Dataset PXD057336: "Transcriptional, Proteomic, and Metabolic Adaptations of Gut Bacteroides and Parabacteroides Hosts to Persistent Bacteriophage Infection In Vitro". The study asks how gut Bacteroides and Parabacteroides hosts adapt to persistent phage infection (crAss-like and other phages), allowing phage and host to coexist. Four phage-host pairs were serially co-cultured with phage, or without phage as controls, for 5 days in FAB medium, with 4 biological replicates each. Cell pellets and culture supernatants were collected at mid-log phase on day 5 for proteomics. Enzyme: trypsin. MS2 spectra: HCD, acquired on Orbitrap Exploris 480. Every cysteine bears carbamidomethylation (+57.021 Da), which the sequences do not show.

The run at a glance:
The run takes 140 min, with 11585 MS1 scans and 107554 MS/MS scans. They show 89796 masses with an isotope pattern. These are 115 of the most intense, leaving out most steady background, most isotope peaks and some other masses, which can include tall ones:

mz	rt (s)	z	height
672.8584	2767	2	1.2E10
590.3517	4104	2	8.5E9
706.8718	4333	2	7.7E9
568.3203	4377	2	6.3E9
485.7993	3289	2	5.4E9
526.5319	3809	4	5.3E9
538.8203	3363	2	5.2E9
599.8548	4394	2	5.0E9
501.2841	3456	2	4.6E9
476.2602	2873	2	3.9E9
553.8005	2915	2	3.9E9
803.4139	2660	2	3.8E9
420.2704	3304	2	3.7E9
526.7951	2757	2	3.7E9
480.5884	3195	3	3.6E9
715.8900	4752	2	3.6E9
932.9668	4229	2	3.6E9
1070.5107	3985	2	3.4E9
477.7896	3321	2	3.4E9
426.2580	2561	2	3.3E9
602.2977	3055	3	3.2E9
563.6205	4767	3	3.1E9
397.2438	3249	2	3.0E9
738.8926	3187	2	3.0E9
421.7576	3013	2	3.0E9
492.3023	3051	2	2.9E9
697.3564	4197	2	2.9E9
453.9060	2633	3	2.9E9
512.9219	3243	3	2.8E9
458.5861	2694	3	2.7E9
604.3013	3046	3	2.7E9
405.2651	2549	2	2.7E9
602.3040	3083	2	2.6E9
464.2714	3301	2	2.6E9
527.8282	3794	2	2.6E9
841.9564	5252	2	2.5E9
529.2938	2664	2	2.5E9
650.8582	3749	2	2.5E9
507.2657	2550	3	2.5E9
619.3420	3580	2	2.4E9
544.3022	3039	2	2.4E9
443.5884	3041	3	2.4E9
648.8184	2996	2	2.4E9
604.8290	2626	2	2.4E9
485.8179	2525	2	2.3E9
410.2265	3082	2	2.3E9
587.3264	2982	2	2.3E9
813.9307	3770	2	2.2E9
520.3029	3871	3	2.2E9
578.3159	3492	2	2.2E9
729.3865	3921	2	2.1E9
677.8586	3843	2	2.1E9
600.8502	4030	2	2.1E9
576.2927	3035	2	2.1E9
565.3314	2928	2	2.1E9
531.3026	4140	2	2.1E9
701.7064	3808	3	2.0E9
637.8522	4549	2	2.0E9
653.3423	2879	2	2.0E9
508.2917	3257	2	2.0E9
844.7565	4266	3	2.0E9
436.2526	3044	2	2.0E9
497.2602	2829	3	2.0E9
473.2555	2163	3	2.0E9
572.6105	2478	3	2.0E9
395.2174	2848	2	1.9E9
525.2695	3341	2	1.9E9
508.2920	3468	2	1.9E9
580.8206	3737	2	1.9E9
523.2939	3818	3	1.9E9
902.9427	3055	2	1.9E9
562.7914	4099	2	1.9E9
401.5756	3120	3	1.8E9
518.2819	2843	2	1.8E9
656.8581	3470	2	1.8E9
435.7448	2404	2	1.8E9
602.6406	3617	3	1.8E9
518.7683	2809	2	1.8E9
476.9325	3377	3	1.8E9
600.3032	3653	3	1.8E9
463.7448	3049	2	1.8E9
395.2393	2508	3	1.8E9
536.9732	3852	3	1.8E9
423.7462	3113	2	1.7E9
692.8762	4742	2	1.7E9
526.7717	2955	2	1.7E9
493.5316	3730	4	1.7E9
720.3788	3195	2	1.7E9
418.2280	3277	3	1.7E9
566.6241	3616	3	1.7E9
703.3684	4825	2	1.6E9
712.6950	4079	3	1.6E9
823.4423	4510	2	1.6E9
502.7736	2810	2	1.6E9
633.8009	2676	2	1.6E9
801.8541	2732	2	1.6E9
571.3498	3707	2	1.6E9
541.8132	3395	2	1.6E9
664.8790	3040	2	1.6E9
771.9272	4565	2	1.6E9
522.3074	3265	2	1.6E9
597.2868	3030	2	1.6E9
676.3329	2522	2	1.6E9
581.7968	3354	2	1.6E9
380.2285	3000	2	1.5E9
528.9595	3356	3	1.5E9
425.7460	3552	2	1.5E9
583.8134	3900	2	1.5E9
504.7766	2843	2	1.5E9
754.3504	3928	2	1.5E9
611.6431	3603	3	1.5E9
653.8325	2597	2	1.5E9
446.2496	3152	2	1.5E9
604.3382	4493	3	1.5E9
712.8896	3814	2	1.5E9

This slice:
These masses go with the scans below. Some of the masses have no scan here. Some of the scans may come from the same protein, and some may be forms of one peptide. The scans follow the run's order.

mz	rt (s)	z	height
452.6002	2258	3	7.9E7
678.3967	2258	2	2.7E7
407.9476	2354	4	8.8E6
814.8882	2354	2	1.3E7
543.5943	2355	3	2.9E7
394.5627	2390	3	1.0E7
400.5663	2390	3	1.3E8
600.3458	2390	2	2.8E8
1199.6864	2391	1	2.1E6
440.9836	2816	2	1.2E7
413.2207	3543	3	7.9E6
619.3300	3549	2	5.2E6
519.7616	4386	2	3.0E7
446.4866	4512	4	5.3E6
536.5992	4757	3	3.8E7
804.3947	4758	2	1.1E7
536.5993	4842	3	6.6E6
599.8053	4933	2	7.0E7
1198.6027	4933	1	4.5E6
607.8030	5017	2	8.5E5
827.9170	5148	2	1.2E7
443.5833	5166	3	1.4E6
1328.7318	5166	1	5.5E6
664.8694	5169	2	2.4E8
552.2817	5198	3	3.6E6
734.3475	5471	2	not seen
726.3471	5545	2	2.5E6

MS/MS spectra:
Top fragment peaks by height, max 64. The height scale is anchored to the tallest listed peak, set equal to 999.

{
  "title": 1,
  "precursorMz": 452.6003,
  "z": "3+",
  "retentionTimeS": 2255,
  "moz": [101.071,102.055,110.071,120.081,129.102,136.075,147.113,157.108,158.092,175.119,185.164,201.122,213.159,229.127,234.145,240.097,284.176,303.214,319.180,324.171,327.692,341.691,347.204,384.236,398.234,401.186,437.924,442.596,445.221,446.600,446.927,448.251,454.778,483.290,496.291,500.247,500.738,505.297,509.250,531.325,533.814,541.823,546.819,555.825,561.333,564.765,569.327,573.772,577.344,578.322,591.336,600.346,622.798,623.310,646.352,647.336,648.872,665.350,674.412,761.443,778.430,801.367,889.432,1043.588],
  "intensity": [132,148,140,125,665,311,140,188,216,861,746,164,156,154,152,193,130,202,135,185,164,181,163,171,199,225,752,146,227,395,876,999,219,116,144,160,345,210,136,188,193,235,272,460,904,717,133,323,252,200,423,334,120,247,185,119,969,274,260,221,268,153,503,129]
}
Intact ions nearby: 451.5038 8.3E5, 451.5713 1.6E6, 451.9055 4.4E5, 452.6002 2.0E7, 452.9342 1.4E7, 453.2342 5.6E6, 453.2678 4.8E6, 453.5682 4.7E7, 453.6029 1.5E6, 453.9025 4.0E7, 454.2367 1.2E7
What each peak is:
mz,ion
175.119,y1
347.204,y3
448.251,y4
561.333,y5
674.412,y6
761.443,y7
1043.588,y10
600.346,y11^2+
157.108,b2^2+
234.145,b4^2+
341.691,b6^2+
398.234,b7^2+
454.778,b8^2+
505.297,b9^2+
555.825,b10^2+
591.336,b11^2+
158.092,y1-NH3
229.127,y2-NH3
578.322,b5-NH3
665.350,b6-NH3
778.430,b7-NH3
496.291,b9-H2O^2+
546.819,b10-H2O^2+
446.600,precursor-H2O^3+
446.927,precursor-NH3^3+
201.122,internal SL
101.071,imm Q
Candidate peptides:
#1 RRPGQSLITTAR - 90%
#2 RRPGQSILTTAR - 10%
These differ only by I and L, which have the same mass.
From: Chorismate synthase (aroC, A0A6N2RBV6, Bacteroides intestinalis)

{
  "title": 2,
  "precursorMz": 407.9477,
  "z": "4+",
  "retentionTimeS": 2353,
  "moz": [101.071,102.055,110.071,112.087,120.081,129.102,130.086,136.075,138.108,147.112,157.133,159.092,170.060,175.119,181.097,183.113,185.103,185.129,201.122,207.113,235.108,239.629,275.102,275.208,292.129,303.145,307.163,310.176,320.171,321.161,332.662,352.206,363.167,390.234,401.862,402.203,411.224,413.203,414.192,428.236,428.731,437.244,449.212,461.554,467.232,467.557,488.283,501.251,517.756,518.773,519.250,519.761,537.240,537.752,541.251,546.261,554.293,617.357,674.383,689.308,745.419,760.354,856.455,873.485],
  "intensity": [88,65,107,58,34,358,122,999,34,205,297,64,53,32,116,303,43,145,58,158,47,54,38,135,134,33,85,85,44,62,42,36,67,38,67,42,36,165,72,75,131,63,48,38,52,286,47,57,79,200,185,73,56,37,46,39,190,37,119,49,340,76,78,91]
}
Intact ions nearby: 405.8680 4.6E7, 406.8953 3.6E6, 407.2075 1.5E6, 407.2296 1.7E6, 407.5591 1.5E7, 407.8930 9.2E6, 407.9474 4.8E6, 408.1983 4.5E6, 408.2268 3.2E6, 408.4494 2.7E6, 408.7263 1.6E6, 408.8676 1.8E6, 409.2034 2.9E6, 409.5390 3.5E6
What each peak is:
mz,ion
147.112,y1
310.176,y2
411.224,y3
689.308,y5
760.354,y6
449.212,y7^2+
541.251,y9^2+
413.203,y10^3+
467.557,y11^3+
129.102,y1-H2O
130.086,y1-NH3
102.055,a1
201.122,a2
110.071,imm H
112.087,imm R-NH3
136.075,imm Y
Candidate peptides:
#1 EVYRPSHADYTYK - 99%
From: Chorismate synthase (aroC, A0A6N2RBV6, Bacteroides intestinalis)

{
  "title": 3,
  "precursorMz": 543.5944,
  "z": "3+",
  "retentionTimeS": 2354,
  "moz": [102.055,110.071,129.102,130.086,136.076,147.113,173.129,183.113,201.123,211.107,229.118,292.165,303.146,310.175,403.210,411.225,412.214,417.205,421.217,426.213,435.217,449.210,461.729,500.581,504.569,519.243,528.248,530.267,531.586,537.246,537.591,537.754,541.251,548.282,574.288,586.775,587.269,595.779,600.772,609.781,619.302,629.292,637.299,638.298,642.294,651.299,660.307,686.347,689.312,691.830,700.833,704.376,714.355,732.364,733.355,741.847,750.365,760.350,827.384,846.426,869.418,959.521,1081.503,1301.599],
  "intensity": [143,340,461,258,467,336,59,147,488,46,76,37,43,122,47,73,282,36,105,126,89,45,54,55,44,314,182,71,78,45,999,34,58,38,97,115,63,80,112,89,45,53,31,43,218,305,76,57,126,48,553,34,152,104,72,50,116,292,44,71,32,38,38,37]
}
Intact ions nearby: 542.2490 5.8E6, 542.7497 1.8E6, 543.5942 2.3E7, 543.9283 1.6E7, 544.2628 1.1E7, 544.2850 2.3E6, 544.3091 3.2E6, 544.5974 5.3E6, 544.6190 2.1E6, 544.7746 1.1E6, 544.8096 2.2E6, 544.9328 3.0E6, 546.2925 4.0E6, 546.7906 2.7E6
The same neutral mass as scan 2, in a different charge state and at about the same time. Shared peaks include scan 2's y1, y2, y3, y5, y6, y7^2+ and y9^2+.
What each peak is:
mz,ion
147.113,y1
310.175,y2
411.225,y3
574.288,y4
689.312,y5
760.350,y6
449.210,y7^2+
1081.503,y9
541.251,y9^2+
619.302,y10^2+
700.833,y11^2+
750.365,y12^2+
500.581,y12^3+
229.118,b2
548.282,b4
732.364,b6
869.418,b7
435.217,b7^2+
528.248,b9^2+
609.781,b10^2+
660.307,b11^2+
129.102,y1-H2O
130.086,y1-NH3
292.165,y2-H2O
691.830,y11-H2O^2+
211.107,b2-H2O
530.267,b4-H2O
714.355,b6-H2O
426.213,b7-H2O^2+
461.729,b8-H2O^2+
519.243,b9-H2O^2+
600.772,b10-H2O^2+
1301.599,b11-H2O
651.299,b11-H2O^2+
102.055,a1
201.123,a2
704.376,a6
537.591,precursor-H2O^3+
110.071,imm H
136.076,imm Y
Candidate peptides:
#1 EVYRPSHADYTYK - 99%
From: Chorismate synthase (aroC, A0A6N2RBV6, Bacteroides intestinalis)

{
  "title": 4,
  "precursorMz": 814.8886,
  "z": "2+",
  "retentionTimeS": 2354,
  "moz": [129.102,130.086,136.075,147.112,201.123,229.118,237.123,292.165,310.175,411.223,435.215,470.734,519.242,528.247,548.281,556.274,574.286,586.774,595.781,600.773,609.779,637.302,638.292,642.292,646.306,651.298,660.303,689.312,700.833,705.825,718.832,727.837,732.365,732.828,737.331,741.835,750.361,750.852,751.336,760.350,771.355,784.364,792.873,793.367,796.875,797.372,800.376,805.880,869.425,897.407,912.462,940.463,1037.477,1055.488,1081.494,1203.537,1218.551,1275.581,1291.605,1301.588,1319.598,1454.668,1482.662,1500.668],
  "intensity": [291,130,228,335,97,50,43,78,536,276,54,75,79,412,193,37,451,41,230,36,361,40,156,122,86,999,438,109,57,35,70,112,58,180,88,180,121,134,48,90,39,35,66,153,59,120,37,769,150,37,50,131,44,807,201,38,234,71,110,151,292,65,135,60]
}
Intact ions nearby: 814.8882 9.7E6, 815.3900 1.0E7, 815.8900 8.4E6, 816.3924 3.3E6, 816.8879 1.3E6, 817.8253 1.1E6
Same neutral mass as scan 2, in a different charge state and at about the same time. Recurring here: scan 2's y1, y2, y3, y5 and y6.
What each peak is:
mz,ion
147.112,y1
310.175,y2
411.223,y3
574.286,y4
689.312,y5
760.350,y6
897.407,y7
1081.494,y9
700.833,y11^2+
750.361,y12^2+
229.118,b2
548.281,b4
732.365,b6
869.425,b7
435.215,b7^2+
940.463,b8
470.734,b8^2+
1055.488,b9
528.247,b9^2+
1218.551,b10
609.779,b10^2+
1319.598,b11
660.303,b11^2+
1482.662,b12
741.835,b12^2+
129.102,y1-H2O
130.086,y1-NH3
292.165,y2-H2O
556.274,y4-H2O
1037.477,b9-H2O
519.242,b9-H2O^2+
600.773,b10-H2O^2+
1301.588,b11-H2O
651.298,b11-H2O^2+
732.828,b12-H2O^2+
201.123,a2
912.462,a8
1291.605,a11
1454.668,a12
805.880,precursor-H2O^2+
136.075,imm Y
Candidate peptides:
#1 EVYRPSHADYTYK - 99%
From: Chorismate synthase (aroC, A0A6N2RBV6, Bacteroides intestinalis)

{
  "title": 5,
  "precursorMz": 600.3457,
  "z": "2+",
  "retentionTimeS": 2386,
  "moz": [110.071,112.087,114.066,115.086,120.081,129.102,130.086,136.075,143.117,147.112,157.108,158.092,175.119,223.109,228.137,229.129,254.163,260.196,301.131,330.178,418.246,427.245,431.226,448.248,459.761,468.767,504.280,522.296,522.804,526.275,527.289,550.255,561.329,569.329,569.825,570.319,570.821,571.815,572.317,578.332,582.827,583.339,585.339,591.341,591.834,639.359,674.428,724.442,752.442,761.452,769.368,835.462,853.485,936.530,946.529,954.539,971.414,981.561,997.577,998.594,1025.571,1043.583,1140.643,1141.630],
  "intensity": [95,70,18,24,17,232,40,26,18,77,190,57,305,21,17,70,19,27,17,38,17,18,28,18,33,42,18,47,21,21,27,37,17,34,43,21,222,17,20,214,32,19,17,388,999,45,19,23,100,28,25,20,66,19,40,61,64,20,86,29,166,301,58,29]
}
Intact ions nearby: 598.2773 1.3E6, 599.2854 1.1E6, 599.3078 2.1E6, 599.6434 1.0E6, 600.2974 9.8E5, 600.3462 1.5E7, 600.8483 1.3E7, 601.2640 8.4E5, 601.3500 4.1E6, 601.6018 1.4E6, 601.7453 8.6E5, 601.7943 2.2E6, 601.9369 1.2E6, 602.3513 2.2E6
Compared with scan 1, the neutral mass is about 156.10 Da lighter. Recurring here: that scan's y1, y4, y5, y6, y7 and y10. Shifted by that mass, divided by the ion's charge: scan 1's b9^2+ to 427.245 (b8^2+ here), y11^2+ to 522.296 (y10^2+ here).
What each peak is:
mz,ion
175.119,y1
448.248,y4
561.329,y5
674.428,y6
761.452,y7
946.529,y9
1043.583,y10
522.296,y10^2+
254.163,b2
526.275,b5
639.359,b6
752.442,b7
853.485,b8
427.245,b8^2+
954.539,b9
1025.571,b10
157.108,y1-H2O
158.092,y1-NH3
229.129,y2-NH3
330.178,y3-NH3
431.226,y4-NH3
835.462,b8-H2O
418.246,b8-H2O^2+
936.530,b9-H2O
468.767,b9-H2O^2+
504.280,b10-H2O^2+
724.442,a7
997.577,a10
591.341,precursor-H2O^2+
591.834,precursor-NH3^2+
112.087,imm R-NH3
Candidate peptides:
#1 RPGQSLITTAR - 90%
#2 RPGQSILTTAR - 10%
These differ only by I and L, which have the same mass.
From: Chorismate synthase (aroC, A0A6N2RBV6, Bacteroides intestinalis)

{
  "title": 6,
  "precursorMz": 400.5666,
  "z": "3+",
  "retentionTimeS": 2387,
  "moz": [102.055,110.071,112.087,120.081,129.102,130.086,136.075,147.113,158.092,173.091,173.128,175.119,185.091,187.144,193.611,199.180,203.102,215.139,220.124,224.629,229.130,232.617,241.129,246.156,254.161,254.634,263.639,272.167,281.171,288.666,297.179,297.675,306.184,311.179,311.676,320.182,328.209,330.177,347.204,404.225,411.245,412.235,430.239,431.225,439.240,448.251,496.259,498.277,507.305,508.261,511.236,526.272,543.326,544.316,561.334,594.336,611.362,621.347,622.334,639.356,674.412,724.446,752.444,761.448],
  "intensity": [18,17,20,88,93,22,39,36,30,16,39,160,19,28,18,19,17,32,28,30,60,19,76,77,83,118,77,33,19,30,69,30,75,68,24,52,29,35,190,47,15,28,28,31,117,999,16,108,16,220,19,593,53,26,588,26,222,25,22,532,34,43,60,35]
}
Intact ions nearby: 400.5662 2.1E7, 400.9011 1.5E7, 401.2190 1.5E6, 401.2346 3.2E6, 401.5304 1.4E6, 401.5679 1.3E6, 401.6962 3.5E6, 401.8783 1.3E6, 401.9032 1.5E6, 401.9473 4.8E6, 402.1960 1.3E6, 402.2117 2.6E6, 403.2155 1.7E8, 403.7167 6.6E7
Same neutral mass as scan 5, at another charge and at about the same time. The peaks in common include scan 5's b5, b6, b7, y1, y4, y5, y6 and y7.
What each peak is:
mz,ion
175.119,y1
246.156,y2
347.204,y3
448.251,y4
224.629,y4^2+
561.334,y5
281.171,y5^2+
674.412,y6
761.448,y7
254.161,b2
311.179,b3
439.240,b4
220.124,b4^2+
526.272,b5
263.639,b5^2+
639.356,b6
320.182,b6^2+
752.444,b7
158.092,y1-NH3
229.130,y2-NH3
330.177,y3-NH3
430.239,y4-H2O
431.225,y4-NH3
543.326,y5-H2O
272.167,y5-H2O^2+
508.261,b5-H2O
254.634,b5-H2O^2+
621.347,b6-H2O
622.334,b6-NH3
411.245,a4
498.277,a5
611.362,a6
724.446,a7
173.091,internal TA
185.091,internal TT-H2O
187.144,internal IT-CO
203.102,internal TT
215.139,internal IT
112.087,imm R-NH3
Candidate peptides:
#1 RPGQSLITTAR - 90%
#2 RPGQSILTTAR - 10%
These differ only by I and L, which have the same mass.
From: Chorismate synthase (aroC, A0A6N2RBV6, Bacteroides intestinalis)

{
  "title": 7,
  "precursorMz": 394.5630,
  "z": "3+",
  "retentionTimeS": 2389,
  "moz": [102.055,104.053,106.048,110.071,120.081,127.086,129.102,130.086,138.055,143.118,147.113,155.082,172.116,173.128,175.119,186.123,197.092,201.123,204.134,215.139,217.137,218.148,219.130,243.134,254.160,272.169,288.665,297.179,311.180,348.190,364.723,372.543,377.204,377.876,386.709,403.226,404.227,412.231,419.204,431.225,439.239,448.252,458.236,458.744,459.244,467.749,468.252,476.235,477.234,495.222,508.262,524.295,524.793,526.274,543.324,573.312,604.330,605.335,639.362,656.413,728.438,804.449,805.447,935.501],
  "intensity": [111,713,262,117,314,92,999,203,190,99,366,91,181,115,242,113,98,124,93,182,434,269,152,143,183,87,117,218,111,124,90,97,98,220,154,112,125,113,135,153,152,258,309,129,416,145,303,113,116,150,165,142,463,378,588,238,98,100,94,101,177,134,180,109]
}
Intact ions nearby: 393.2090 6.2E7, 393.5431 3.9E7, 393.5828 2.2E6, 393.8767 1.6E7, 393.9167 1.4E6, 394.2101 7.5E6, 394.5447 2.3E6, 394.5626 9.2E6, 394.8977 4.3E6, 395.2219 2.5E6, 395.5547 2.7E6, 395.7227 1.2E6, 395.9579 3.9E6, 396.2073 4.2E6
What each peak is:
mz,ion
175.119,y1
543.324,y5
272.169,y5^2+
656.413,y6
254.160,b2
311.180,b3
439.239,b4
526.274,b5
639.362,b6
412.231,y4-H2O
508.262,b5-H2O
Candidate peptides:
#1 RPGQSLIT(-18.01)TAR - 35%
#2 RPGQSLITT(-18.01)AR - 35%
These differ only in where the modification sits.
From: Chorismate synthase (aroC, A0A6N2RBV6, Bacteroides intestinalis), if the peptide is right

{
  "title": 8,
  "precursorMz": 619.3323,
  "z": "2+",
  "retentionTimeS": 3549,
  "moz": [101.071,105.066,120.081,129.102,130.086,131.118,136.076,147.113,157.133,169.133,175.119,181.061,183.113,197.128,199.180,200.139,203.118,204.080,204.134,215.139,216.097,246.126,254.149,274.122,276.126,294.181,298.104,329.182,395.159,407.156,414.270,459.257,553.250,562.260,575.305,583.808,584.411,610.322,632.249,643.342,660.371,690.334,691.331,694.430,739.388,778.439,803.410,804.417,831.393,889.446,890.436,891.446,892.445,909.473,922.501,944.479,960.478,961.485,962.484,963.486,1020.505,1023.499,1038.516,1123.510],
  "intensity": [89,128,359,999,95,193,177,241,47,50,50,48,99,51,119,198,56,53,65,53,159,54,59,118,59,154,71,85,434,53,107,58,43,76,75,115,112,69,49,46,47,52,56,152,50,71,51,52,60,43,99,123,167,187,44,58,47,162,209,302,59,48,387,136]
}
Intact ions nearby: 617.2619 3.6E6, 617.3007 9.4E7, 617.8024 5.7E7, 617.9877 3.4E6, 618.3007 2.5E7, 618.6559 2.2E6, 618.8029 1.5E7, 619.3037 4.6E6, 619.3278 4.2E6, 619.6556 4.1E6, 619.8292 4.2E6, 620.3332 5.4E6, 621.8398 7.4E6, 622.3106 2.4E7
What each peak is:
mz,ion
147.113,y1
294.181,y2
778.439,y6
909.473,y7
1038.516,y8
583.808,y9^2+
200.139,b2
329.182,b3
831.393,b7
944.479,b8
129.102,y1-H2O
130.086,y1-NH3
892.445,y7-NH3
1020.505,y8-H2O
183.113,b2-NH3
610.322,precursor-H2O^2+
120.081,imm F
Candidate peptides:
#1 AKEMEELIFK - 90%
From: Chorismate synthase (aroC, A0A6N2RBV6, Bacteroides intestinalis)

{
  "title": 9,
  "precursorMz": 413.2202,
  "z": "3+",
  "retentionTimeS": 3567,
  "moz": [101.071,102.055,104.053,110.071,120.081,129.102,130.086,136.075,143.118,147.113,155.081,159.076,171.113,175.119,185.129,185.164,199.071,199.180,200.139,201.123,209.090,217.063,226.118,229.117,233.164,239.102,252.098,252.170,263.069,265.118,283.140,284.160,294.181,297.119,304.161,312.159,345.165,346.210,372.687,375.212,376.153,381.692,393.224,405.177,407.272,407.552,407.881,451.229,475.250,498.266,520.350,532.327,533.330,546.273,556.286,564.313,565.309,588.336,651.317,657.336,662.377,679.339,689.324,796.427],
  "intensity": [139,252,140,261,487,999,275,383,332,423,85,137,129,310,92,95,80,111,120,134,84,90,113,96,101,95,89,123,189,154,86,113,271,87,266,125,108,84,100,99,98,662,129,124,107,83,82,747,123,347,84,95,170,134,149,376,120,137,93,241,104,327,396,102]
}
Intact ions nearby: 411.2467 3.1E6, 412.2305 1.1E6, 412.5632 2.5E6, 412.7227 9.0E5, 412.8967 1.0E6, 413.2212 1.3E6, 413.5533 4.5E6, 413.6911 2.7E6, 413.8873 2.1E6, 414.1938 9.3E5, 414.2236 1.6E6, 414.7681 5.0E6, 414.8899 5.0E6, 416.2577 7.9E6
Same neutral mass as scan 8, in a different charge state and at about the same time. Recurring here: that scan's b2, y1 and y2.
What each peak is:
mz,ion
147.113,y1
294.181,y2
520.350,y4
200.139,b2
546.273,b9^2+
129.102,y1-H2O
130.086,y1-NH3
312.159,b3-NH3
407.552,precursor-NH3^3+
102.055,imm E
104.053,imm M
120.081,imm F
Candidate peptides:
#1 AKEMEELIFK - 99%
From: Chorismate synthase (aroC, A0A6N2RBV6, Bacteroides intestinalis)
Probable second peptide in the scan: DKAQAHIEAGAK, charge 3, m/z 413.55; its peaks: y4 346.210, y5 475.250, y6 588.336, b6 651.317, y8 796.427

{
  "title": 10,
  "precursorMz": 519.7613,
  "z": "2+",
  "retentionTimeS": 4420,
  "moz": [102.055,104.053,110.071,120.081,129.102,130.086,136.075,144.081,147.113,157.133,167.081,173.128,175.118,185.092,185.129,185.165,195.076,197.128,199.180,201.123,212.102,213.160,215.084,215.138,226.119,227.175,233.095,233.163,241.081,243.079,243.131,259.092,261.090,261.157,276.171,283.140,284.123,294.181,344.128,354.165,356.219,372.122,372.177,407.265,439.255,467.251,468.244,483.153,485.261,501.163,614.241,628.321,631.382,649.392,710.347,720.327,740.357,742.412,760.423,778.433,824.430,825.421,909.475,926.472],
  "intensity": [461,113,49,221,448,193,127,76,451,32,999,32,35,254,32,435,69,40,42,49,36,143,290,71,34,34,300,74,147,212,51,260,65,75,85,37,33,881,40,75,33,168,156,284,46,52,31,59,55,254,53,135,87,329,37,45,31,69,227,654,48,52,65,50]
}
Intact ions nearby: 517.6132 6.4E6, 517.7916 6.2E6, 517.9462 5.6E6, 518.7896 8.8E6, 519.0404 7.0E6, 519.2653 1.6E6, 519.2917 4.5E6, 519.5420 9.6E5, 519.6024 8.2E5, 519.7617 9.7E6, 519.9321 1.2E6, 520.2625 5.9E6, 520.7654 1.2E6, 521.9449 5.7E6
Relative to scan 8, the neutral mass is about 199.14 Da lighter. The peaks in common include scan 8's y1, y2, y6 and y7.
What each peak is:
mz,ion
147.113,y1
294.181,y2
407.265,y3
649.392,y5
778.433,y6
909.475,y7
261.090,b2
129.102,y1-H2O
130.086,y1-NH3
276.171,y2-H2O
631.382,y5-H2O
760.423,y6-H2O
243.079,b2-H2O
372.122,b3-H2O
501.163,b4-H2O
102.055,a1
233.095,a2
199.180,internal LI-CO
227.175,internal LI
233.163,internal IF-CO
241.081,internal EE-H2O
259.092,internal EE
261.157,internal IF
354.165,internal EEL-H2O
356.219,internal ELI
372.177,internal EEL
485.261,internal EELI
104.053,imm M
120.081,imm F
Candidate peptides:
#1 EMEELIFK - 99%
From: Chorismate synthase (aroC, A0A6N2RBV6, Bacteroides intestinalis)

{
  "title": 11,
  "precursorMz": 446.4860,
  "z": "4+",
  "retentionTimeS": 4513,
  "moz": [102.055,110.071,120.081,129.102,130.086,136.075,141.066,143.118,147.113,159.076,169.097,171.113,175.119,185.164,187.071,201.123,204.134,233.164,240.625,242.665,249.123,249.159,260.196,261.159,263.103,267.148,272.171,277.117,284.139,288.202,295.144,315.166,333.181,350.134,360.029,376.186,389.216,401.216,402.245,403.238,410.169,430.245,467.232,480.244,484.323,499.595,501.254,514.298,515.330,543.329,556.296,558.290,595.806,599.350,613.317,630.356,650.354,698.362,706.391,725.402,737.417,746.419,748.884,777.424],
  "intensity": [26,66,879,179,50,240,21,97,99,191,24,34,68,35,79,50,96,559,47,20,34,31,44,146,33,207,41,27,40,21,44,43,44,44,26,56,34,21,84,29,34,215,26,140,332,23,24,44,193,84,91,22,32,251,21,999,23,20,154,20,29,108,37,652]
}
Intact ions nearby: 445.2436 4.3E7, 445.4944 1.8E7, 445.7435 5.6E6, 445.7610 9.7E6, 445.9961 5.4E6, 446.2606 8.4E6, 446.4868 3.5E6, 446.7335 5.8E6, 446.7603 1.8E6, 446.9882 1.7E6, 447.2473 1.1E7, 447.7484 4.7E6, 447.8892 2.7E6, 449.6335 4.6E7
What each peak is:
mz,ion
147.113,y1
204.134,y2
333.181,y3
480.244,y4
240.625,y4^2+
650.354,y6
315.166,b3
558.290,b5
467.232,b8^2+
595.806,b11^2+
129.102,y1-H2O
130.086,y1-NH3
376.186,internal VEF
102.055,imm E
120.081,imm F
Candidate peptides:
#1 KEGDKVEFLSGIFEGK - 99%
From: Chorismate synthase (aroC, A0A6N2RBV6, Bacteroides intestinalis)
Probable second peptide in the scan: FFDPVLR, charge 2, m/z 447.25; its peaks: y1 175.119, y2 288.202, b2 295.144, b3 410.169, y4 484.323, y5 599.350, y6 746.419

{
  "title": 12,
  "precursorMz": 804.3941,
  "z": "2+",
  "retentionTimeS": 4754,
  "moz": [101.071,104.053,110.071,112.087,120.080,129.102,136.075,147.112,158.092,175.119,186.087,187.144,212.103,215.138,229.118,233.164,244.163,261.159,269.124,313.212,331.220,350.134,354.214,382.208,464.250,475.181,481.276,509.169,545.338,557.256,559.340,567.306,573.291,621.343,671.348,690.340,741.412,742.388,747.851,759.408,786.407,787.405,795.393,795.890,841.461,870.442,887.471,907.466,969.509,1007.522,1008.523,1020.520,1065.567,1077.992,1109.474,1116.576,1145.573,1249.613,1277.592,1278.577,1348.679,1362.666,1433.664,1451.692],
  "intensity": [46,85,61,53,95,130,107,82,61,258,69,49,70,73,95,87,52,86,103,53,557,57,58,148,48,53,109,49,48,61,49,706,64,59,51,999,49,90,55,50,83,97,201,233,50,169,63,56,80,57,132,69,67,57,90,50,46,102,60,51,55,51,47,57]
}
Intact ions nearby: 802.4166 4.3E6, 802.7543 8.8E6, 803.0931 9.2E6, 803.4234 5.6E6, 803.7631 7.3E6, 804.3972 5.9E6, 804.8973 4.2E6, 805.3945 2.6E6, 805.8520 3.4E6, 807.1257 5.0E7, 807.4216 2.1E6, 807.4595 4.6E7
What each peak is:
mz,ion
175.119,y1
331.220,y2
759.408,y6
887.471,y7
567.306,y9^2+
690.340,y11^2+
747.851,y12^2+
229.118,b2
475.181,b4
1433.664,b12
158.092,y1-NH3
671.348,y5-NH3
742.388,y6-NH3
870.442,y7-NH3
969.509,y8-NH3
1116.576,y9-NH3
1362.666,y11-NH3
795.393,precursor-H2O^2+
795.890,precursor-NH3^2+
509.169,internal DMDF
101.071,imm Q
104.053,imm M
112.087,imm R-NH3
120.080,imm F
Candidate peptides:
#1 IDMDFVQAELDRR - 99%
From: Chorismate synthase (aroC, A0A6N2RBV6, Bacteroides intestinalis)

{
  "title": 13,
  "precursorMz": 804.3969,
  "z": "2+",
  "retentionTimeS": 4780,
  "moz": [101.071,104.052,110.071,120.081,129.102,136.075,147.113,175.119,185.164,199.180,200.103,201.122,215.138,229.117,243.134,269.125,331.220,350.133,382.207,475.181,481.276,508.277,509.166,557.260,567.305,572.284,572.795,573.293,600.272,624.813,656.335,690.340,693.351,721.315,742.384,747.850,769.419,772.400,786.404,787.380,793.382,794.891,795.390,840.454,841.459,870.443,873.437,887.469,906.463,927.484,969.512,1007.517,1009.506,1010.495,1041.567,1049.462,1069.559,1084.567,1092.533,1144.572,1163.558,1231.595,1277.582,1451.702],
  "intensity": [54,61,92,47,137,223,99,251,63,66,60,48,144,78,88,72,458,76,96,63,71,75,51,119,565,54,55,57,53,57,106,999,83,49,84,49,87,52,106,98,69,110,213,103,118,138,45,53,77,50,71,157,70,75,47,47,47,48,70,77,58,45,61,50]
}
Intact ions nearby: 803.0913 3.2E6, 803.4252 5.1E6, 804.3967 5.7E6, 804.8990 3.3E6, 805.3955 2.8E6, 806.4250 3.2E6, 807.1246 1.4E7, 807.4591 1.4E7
Same precursor as scan 12 and at about the same time. Recurring here: that scan's b2, b4, y1, y2, y7, y9^2+, y11^2+ and y12^2+.
What each peak is:
mz,ion
175.119,y1
331.220,y2
887.469,y7
567.305,y9^2+
624.813,y10^2+
690.340,y11^2+
747.850,y12^2+
229.117,b2
475.181,b4
721.315,b6
1049.462,b9
1277.582,b11
742.384,y6-NH3
870.443,y7-NH3
969.512,y8-NH3
1231.595,y10-NH3
201.122,a2
795.390,precursor-H2O^2+
200.103,internal QA
215.138,internal EL-CO
243.134,internal EL
509.166,internal DMDF
101.071,imm Q
104.052,imm M
120.081,imm F
Candidate peptides:
#1 IDMDFVQAELDRR - 99%
From: Chorismate synthase (aroC, A0A6N2RBV6, Bacteroides intestinalis)

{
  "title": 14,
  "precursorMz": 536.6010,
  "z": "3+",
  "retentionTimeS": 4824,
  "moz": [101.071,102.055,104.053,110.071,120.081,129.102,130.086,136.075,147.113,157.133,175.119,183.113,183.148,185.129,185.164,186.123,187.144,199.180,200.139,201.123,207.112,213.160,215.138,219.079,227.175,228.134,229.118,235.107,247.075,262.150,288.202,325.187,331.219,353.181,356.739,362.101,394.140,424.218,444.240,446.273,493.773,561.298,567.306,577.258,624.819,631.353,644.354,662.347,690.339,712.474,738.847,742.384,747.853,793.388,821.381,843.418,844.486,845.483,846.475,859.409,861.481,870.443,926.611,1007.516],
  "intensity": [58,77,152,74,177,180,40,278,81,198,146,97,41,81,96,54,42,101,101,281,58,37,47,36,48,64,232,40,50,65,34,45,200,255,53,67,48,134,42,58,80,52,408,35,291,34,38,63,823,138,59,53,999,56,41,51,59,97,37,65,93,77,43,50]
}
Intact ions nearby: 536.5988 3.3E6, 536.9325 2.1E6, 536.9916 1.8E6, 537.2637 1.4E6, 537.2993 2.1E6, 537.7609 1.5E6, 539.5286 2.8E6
Same neutral mass as scan 13, at another charge. Shared peaks include that scan's b2, y1, y2, y9^2+, y10^2+, y11^2+ and y12^2+.
What each peak is:
mz,ion
175.119,y1
331.219,y2
444.240,y7^2+
493.773,y8^2+
567.306,y9^2+
624.819,y10^2+
690.339,y11^2+
747.853,y12^2+
229.118,b2
742.384,y6-NH3
870.443,y7-NH3
738.847,y12-H2O^2+
201.123,a2
200.139,internal VQ-CO
219.079,internal DM-CO
228.134,internal VQ
247.075,internal DM
362.101,internal DMD
394.140,internal MDF
101.071,imm Q
102.055,imm E
104.053,imm M
120.081,imm F
Candidate peptides:
#1 IDMDFVQAELDRR - 99%
From: Chorismate synthase (aroC, A0A6N2RBV6, Bacteroides intestinalis)

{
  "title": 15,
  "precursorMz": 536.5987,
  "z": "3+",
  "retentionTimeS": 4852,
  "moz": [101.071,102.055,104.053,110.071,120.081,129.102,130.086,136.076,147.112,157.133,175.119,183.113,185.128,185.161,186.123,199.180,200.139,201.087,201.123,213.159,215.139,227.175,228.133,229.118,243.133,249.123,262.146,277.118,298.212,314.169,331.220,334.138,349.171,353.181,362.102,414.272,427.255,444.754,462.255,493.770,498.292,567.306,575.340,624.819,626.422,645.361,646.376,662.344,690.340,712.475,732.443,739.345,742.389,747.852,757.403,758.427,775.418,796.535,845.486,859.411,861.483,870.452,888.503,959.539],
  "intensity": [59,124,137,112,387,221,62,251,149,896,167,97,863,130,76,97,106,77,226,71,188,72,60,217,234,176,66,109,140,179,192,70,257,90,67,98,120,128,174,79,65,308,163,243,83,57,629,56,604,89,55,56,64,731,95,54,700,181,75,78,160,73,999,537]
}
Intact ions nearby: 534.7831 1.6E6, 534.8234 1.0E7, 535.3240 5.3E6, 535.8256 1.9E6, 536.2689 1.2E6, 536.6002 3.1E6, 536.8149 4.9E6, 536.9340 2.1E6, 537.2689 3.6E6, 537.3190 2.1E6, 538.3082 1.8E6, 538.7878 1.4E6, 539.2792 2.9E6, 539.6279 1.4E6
The same neutral mass as scan 12, in a different charge state, but 2 min later. Recurring here: that scan's b2, y1, y2, y9^2+, y11^2+ and y12^2+.
What each peak is:
mz,ion
175.119,y1
331.220,y2
493.770,y8^2+
567.306,y9^2+
624.819,y10^2+
690.340,y11^2+
747.852,y12^2+
229.118,b2
742.389,y6-NH3
739.345,y12-NH3^2+
201.123,a2
314.169,internal AEL
362.102,internal DMD
101.071,imm Q
102.055,imm E
104.053,imm M
120.081,imm F
Candidate peptides:
#1 IDMDFVQAELDRR - 99%
From: Chorismate synthase (aroC, A0A6N2RBV6, Bacteroides intestinalis)
Probable second peptide in the scan: LALEALISDK, charge 2, m/z 536.81; its peaks: y1 147.112, b2 185.128, b3 298.212, y3 349.171, b4 427.255, y4 462.255, b5 498.292, y5 575.340, y6 646.376, y7 775.418, y8 888.503, y9 959.539

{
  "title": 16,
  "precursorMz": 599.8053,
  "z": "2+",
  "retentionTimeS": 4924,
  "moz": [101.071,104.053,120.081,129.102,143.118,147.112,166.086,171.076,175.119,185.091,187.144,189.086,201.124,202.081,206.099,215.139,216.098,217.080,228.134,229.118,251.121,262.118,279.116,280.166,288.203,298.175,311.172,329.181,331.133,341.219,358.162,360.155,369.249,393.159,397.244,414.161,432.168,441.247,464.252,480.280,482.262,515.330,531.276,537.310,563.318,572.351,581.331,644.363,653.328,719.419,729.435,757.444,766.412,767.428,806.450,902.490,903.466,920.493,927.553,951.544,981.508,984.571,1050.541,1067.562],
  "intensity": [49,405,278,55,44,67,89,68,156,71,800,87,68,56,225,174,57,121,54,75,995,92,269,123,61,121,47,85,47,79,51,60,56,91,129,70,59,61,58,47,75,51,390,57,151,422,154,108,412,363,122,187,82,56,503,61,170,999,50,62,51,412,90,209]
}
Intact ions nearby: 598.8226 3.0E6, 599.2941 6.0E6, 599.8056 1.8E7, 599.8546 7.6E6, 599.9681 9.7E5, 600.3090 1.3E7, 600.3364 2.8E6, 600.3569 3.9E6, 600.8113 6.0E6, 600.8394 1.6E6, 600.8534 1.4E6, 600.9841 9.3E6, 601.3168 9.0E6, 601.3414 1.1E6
What each peak is:
mz,ion
175.119,y1
288.203,y2
515.330,y4
572.351,y5
719.419,y6
806.450,y7
920.493,y8
1067.562,y9
279.116,b2
393.159,b3
902.490,y8-H2O
903.466,y8-NH3
1050.541,y9-NH3
251.121,a2
202.081,internal NS
228.134,internal NI
262.118,internal FN
341.219,internal NIL
104.053,imm M
120.081,imm F
Candidate peptides:
#1 MFNSFGNILR - 99%
From: Chorismate synthase (aroC, A0A6N2RBV6, Bacteroides intestinalis)
Probable second peptide in the scan: TIGGIIIPDTAK, charge 2, m/z 599.85; its peaks: y1 147.112, b2 215.139, b4 329.181, y5 531.276, y6 644.363, y7 757.444, y9 927.553, y10 984.571

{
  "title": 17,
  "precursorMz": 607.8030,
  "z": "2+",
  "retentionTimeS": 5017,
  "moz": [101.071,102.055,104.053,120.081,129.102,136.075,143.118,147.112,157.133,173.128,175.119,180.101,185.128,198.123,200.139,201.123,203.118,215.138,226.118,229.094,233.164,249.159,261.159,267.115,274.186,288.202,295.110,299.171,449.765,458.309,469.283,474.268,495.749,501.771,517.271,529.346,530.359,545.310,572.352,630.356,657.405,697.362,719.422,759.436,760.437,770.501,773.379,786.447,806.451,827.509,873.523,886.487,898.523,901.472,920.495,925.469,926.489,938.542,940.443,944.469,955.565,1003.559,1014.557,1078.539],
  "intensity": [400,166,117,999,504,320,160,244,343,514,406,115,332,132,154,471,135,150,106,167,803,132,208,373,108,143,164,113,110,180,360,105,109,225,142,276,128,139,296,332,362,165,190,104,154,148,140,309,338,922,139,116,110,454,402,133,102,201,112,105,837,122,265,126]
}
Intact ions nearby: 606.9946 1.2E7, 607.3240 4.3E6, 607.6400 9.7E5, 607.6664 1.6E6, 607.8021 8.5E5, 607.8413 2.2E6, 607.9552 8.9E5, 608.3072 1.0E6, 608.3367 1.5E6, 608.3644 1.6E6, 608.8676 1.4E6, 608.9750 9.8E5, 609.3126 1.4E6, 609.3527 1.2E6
Against scan 16, this peptide measures about 16.00 Da heavier. The peaks in common include that scan's y1, y2, y5, y6, y7 and y8. Shifted by that mass: scan 16's b2 to 295.110.
What each peak is:
mz,ion
175.119,y1
288.202,y2
572.352,y5
719.422,y6
806.451,y7
920.495,y8
295.110,b2
267.115,a2
104.053,imm M
120.081,imm F
Candidate peptides:
#1 M(+15.99)FNSFGNILR - 99%
From: Chorismate synthase (aroC, A0A6N2RBV6, Bacteroides intestinalis)

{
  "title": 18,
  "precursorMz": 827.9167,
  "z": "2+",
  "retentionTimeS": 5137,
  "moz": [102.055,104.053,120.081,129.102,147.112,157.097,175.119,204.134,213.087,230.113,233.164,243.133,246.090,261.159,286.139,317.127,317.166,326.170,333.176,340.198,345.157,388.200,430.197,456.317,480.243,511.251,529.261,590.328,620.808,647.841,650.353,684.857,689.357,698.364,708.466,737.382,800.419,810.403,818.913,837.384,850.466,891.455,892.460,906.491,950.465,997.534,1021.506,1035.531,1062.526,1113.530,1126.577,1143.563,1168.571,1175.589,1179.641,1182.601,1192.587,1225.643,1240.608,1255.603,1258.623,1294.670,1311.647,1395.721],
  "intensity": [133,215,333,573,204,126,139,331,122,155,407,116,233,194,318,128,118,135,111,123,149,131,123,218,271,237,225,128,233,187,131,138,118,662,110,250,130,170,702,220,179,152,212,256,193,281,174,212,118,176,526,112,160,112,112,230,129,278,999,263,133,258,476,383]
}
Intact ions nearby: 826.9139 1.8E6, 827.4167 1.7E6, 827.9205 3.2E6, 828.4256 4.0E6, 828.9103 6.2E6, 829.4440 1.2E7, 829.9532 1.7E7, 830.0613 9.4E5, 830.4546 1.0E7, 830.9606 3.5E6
Relative to scan 11, this peptide measures about 128.10 Da lighter. The peaks in common include scan 11's y1, y2, y3, y4 and y6. Shifted by that mass: that scan's b5 to 430.197 (b4 here).
What each peak is:
mz,ion
147.112,y1
204.134,y2
333.176,y3
480.243,y4
650.353,y6
737.382,y7
850.466,y8
997.534,y9
1126.577,y10
1225.643,y11
430.197,b4
529.261,b5
1175.589,b11
129.102,y1-H2O
511.251,b5-H2O
102.055,a1
818.913,precursor-H2O^2+
120.081,imm F
Candidate peptides:
#1 EGDKVEFLSGIFEGK - 99%
From: Chorismate synthase (aroC, A0A6N2RBV6, Bacteroides intestinalis)

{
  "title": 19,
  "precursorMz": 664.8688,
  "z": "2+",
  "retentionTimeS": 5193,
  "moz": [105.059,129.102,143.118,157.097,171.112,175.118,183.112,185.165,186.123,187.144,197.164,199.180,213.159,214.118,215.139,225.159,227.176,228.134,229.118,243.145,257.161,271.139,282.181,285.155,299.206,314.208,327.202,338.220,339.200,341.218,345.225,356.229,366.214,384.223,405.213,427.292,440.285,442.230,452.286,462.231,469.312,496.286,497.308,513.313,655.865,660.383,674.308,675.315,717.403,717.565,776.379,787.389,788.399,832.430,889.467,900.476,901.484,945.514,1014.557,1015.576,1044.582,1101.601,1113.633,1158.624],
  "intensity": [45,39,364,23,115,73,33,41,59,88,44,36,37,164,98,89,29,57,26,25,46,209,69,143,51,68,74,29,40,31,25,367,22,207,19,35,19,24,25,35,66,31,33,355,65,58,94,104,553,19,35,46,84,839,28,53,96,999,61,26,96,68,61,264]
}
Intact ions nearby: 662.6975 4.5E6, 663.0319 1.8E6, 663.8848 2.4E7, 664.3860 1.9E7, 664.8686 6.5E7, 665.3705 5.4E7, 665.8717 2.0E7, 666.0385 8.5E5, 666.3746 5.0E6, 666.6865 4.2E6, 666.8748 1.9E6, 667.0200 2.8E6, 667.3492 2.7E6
What each peak is:
mz,ion
175.118,y1
345.225,y3
513.313,y5
660.383,y6
717.403,y7
832.430,y8
945.514,y9
1044.582,y10
1101.601,y11
1158.624,y12
171.112,b2
228.134,b3
285.155,b4
384.223,b5
497.308,b6
496.286,y5-NH3
366.214,b5-H2O
143.118,a2
257.161,a4
356.229,a5
469.312,a6
655.865,precursor-H2O^2+
129.102,internal GV-CO
157.097,internal GV
185.165,internal VI-CO
213.159,internal VI
214.118,internal GGV
229.118,internal ID
327.202,internal IGGV
339.200,internal PAGI
Candidate peptides:
#1 GIGGVIDGFPAGIR - 99%
From: Chorismate synthase (aroC, A0A6N2RBV6, Bacteroides intestinalis)
Probable second peptide in the scan: TIVILLPDTGER, charge 2, m/z 663.88; its peaks: b2 215.139, b3 314.208, b4 427.292, y4 462.231, y6 674.308, y7 787.389, y8 900.476

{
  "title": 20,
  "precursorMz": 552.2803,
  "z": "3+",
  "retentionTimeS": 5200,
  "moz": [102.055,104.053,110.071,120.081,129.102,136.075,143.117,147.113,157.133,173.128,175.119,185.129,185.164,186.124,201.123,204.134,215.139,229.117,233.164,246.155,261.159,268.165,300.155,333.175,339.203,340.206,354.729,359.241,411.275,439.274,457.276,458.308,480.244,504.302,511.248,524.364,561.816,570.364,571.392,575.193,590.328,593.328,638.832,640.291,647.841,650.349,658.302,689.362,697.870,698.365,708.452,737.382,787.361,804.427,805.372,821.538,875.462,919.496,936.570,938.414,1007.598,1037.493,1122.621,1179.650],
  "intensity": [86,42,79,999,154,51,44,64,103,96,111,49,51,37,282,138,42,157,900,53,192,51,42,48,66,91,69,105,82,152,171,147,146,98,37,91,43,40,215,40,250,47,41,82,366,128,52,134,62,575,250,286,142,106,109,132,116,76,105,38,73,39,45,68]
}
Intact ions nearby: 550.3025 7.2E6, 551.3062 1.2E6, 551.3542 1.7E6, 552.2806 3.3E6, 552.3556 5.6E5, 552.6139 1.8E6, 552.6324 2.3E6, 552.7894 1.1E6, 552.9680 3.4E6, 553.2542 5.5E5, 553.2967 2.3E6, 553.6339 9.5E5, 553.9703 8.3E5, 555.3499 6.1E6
The same neutral mass as scan 18, in a different charge state. Shared peaks include scan 18's y1, y2, y3, y4, y6 and y7.
What each peak is:
mz,ion
147.113,y1
204.134,y2
333.175,y3
480.244,y4
593.328,y5
650.349,y6
737.382,y7
658.302,b6
805.372,b7
129.102,y1-H2O
186.124,y2-H2O
511.248,b5-H2O
640.291,b6-H2O
787.361,b7-H2O
102.055,a1
120.081,imm F
Candidate peptides:
#1 EGDKVEFLSGIFEGK - 99%
From: Chorismate synthase (aroC, A0A6N2RBV6, Bacteroides intestinalis)

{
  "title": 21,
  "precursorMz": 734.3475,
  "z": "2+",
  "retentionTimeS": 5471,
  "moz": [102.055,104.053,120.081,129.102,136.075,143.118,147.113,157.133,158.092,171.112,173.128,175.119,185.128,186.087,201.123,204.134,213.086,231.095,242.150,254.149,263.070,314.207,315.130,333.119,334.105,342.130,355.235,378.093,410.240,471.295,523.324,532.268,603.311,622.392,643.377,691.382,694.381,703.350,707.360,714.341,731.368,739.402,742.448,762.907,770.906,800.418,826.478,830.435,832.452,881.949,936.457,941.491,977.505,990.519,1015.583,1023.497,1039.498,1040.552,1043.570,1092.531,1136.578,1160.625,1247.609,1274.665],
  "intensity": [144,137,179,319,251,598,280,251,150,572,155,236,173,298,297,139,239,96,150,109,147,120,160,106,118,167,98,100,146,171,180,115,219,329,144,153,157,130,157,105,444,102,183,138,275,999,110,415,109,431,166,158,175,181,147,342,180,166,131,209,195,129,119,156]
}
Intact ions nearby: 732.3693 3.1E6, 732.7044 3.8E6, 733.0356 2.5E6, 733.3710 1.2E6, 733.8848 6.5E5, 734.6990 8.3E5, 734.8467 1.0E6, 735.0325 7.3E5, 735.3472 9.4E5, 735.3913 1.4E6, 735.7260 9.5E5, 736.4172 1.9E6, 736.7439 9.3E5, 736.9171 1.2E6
What each peak is:
mz,ion
175.119,y1
532.268,y4
603.311,y5
731.368,y6
830.435,y7
977.505,y8
1092.531,y9
158.092,y1-NH3
714.341,y6-NH3
201.123,a2
102.055,imm E
104.053,imm M
120.081,imm F
Candidate peptides:
#1 IDM(+15.99)DFVQAELDR - 90%
From: Chorismate synthase (aroC, A0A6N2RBV6, Bacteroides intestinalis)

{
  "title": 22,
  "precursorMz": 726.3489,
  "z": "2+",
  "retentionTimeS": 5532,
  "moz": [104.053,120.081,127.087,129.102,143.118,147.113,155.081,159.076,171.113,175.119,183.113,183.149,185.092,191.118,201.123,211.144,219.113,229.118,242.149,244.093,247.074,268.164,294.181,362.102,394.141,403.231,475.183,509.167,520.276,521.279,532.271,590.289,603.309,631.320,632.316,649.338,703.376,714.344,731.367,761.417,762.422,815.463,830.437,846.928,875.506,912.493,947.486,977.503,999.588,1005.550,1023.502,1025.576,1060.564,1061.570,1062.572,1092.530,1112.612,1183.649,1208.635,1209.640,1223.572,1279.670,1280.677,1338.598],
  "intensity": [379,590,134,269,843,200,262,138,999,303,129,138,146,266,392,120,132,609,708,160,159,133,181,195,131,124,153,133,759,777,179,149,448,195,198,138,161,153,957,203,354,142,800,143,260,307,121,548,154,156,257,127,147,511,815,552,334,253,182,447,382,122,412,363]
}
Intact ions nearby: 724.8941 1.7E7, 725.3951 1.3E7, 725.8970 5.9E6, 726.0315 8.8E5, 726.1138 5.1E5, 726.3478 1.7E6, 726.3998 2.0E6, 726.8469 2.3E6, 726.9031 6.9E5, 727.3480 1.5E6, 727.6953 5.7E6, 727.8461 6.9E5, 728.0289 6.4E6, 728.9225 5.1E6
Relative to scan 21, this peptide measures about 16.00 Da lighter. The peaks in common include scan 21's y1, y4, y5, y6, y7, y8 and y9.
What each peak is:
mz,ion
175.119,y1
403.231,y3
532.271,y4
603.309,y5
731.367,y6
830.437,y7
977.503,y8
1092.530,y9
1223.572,y10
1338.598,y11
229.118,b2
475.183,b4
714.344,y6-NH3
201.123,a2
362.102,internal DMD
394.141,internal MDF
509.167,internal DMDF
104.053,imm M
120.081,imm F
Candidate peptides:
#1 IDMDFVQAELDR - 99%
From: Chorismate synthase (aroC, A0A6N2RBV6, Bacteroides intestinalis)
Probable second peptide in the scan: AVAFGEILQPEFK, charge 2, m/z 724.89; its peaks: y1 147.113, b2 171.113, b3 242.149, y2 294.181, y4 520.276, y6 761.417, y9 1060.564

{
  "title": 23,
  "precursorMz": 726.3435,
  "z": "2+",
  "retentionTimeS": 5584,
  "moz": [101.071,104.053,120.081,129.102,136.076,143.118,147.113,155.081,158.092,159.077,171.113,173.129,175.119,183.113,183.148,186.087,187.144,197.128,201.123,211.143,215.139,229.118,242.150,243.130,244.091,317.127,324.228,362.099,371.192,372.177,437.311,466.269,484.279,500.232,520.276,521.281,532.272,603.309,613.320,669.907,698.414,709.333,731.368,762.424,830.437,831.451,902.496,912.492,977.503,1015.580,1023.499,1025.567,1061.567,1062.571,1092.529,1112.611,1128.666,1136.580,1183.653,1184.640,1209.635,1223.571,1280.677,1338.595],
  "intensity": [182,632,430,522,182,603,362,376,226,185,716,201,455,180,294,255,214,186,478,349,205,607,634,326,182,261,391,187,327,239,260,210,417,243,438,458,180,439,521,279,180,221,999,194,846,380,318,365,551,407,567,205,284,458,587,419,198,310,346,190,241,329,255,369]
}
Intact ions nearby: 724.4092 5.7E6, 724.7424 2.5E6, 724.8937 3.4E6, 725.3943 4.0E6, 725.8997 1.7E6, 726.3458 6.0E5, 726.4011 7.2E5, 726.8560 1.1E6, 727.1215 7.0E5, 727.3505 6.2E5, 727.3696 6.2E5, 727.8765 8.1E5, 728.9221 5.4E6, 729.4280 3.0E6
The same precursor as scan 22. Shared peaks include that scan's y4, y5, y6, y7, y8, y9, y10 and y11.
What each peak is:
mz,ion
175.119,y1
532.272,y4
603.309,y5
731.368,y6
830.437,y7
977.503,y8
1092.529,y9
1223.571,y10
1338.595,y11
229.118,b2
158.092,y1-NH3
201.123,a2
362.099,internal DMD
101.071,imm Q
104.053,imm M
120.081,imm F
Candidate peptides:
#1 IDMDFVQAELDR - 99%
From: Chorismate synthase (aroC, A0A6N2RBV6, Bacteroides intestinalis)

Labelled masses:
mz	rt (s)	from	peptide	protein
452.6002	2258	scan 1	RRPGQSLITTAR	aroC
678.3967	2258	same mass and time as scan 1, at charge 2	RRPGQSLITTAR	aroC
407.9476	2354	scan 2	EVYRPSHADYTYK	aroC
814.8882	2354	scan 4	EVYRPSHADYTYK	aroC
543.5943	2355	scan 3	EVYRPSHADYTYK	aroC
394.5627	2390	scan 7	RPGQSLIT(-18.01)TAR (only a guess)	aroC, if the peptide is right
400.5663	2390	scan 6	RPGQSLITTAR	aroC
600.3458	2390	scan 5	RPGQSLITTAR	aroC
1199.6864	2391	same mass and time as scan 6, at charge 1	RPGQSLITTAR	aroC
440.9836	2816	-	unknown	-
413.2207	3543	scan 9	AKEMEELIFK	aroC
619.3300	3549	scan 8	AKEMEELIFK	aroC
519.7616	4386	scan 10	EMEELIFK	aroC
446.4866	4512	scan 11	KEGDKVEFLSGIFEGK	aroC
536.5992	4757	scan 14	IDMDFVQAELDRR	aroC
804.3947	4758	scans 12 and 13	IDMDFVQAELDRR	aroC
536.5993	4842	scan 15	IDMDFVQAELDRR	aroC
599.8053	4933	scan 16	MFNSFGNILR	aroC
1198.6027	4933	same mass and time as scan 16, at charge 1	MFNSFGNILR	aroC
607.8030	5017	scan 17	M(+15.99)FNSFGNILR	aroC
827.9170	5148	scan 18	EGDKVEFLSGIFEGK	aroC
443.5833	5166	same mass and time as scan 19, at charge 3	GIGGVIDGFPAGIR	aroC
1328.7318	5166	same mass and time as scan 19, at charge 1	GIGGVIDGFPAGIR	aroC
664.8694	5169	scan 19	GIGGVIDGFPAGIR	aroC
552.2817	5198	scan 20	EGDKVEFLSGIFEGK	aroC
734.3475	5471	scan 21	IDM(+15.99)DFVQAELDR	aroC
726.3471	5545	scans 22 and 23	IDMDFVQAELDR	aroC

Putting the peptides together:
- Scans 1, 2, 3, 4, 5, 6, 8, 9, 10, 11, 12, 13, 14, 15, 16, 17, 18, 19, 20, 21, 22 and 23: 11 peptides of Chorismate synthase (aroC, A0A6N2RBV6, Bacteroides intestinalis). These scans cover residues 1-10, 21-74, 99-111 and 188-197 of its 358 residues. Scan 7 may belong here too.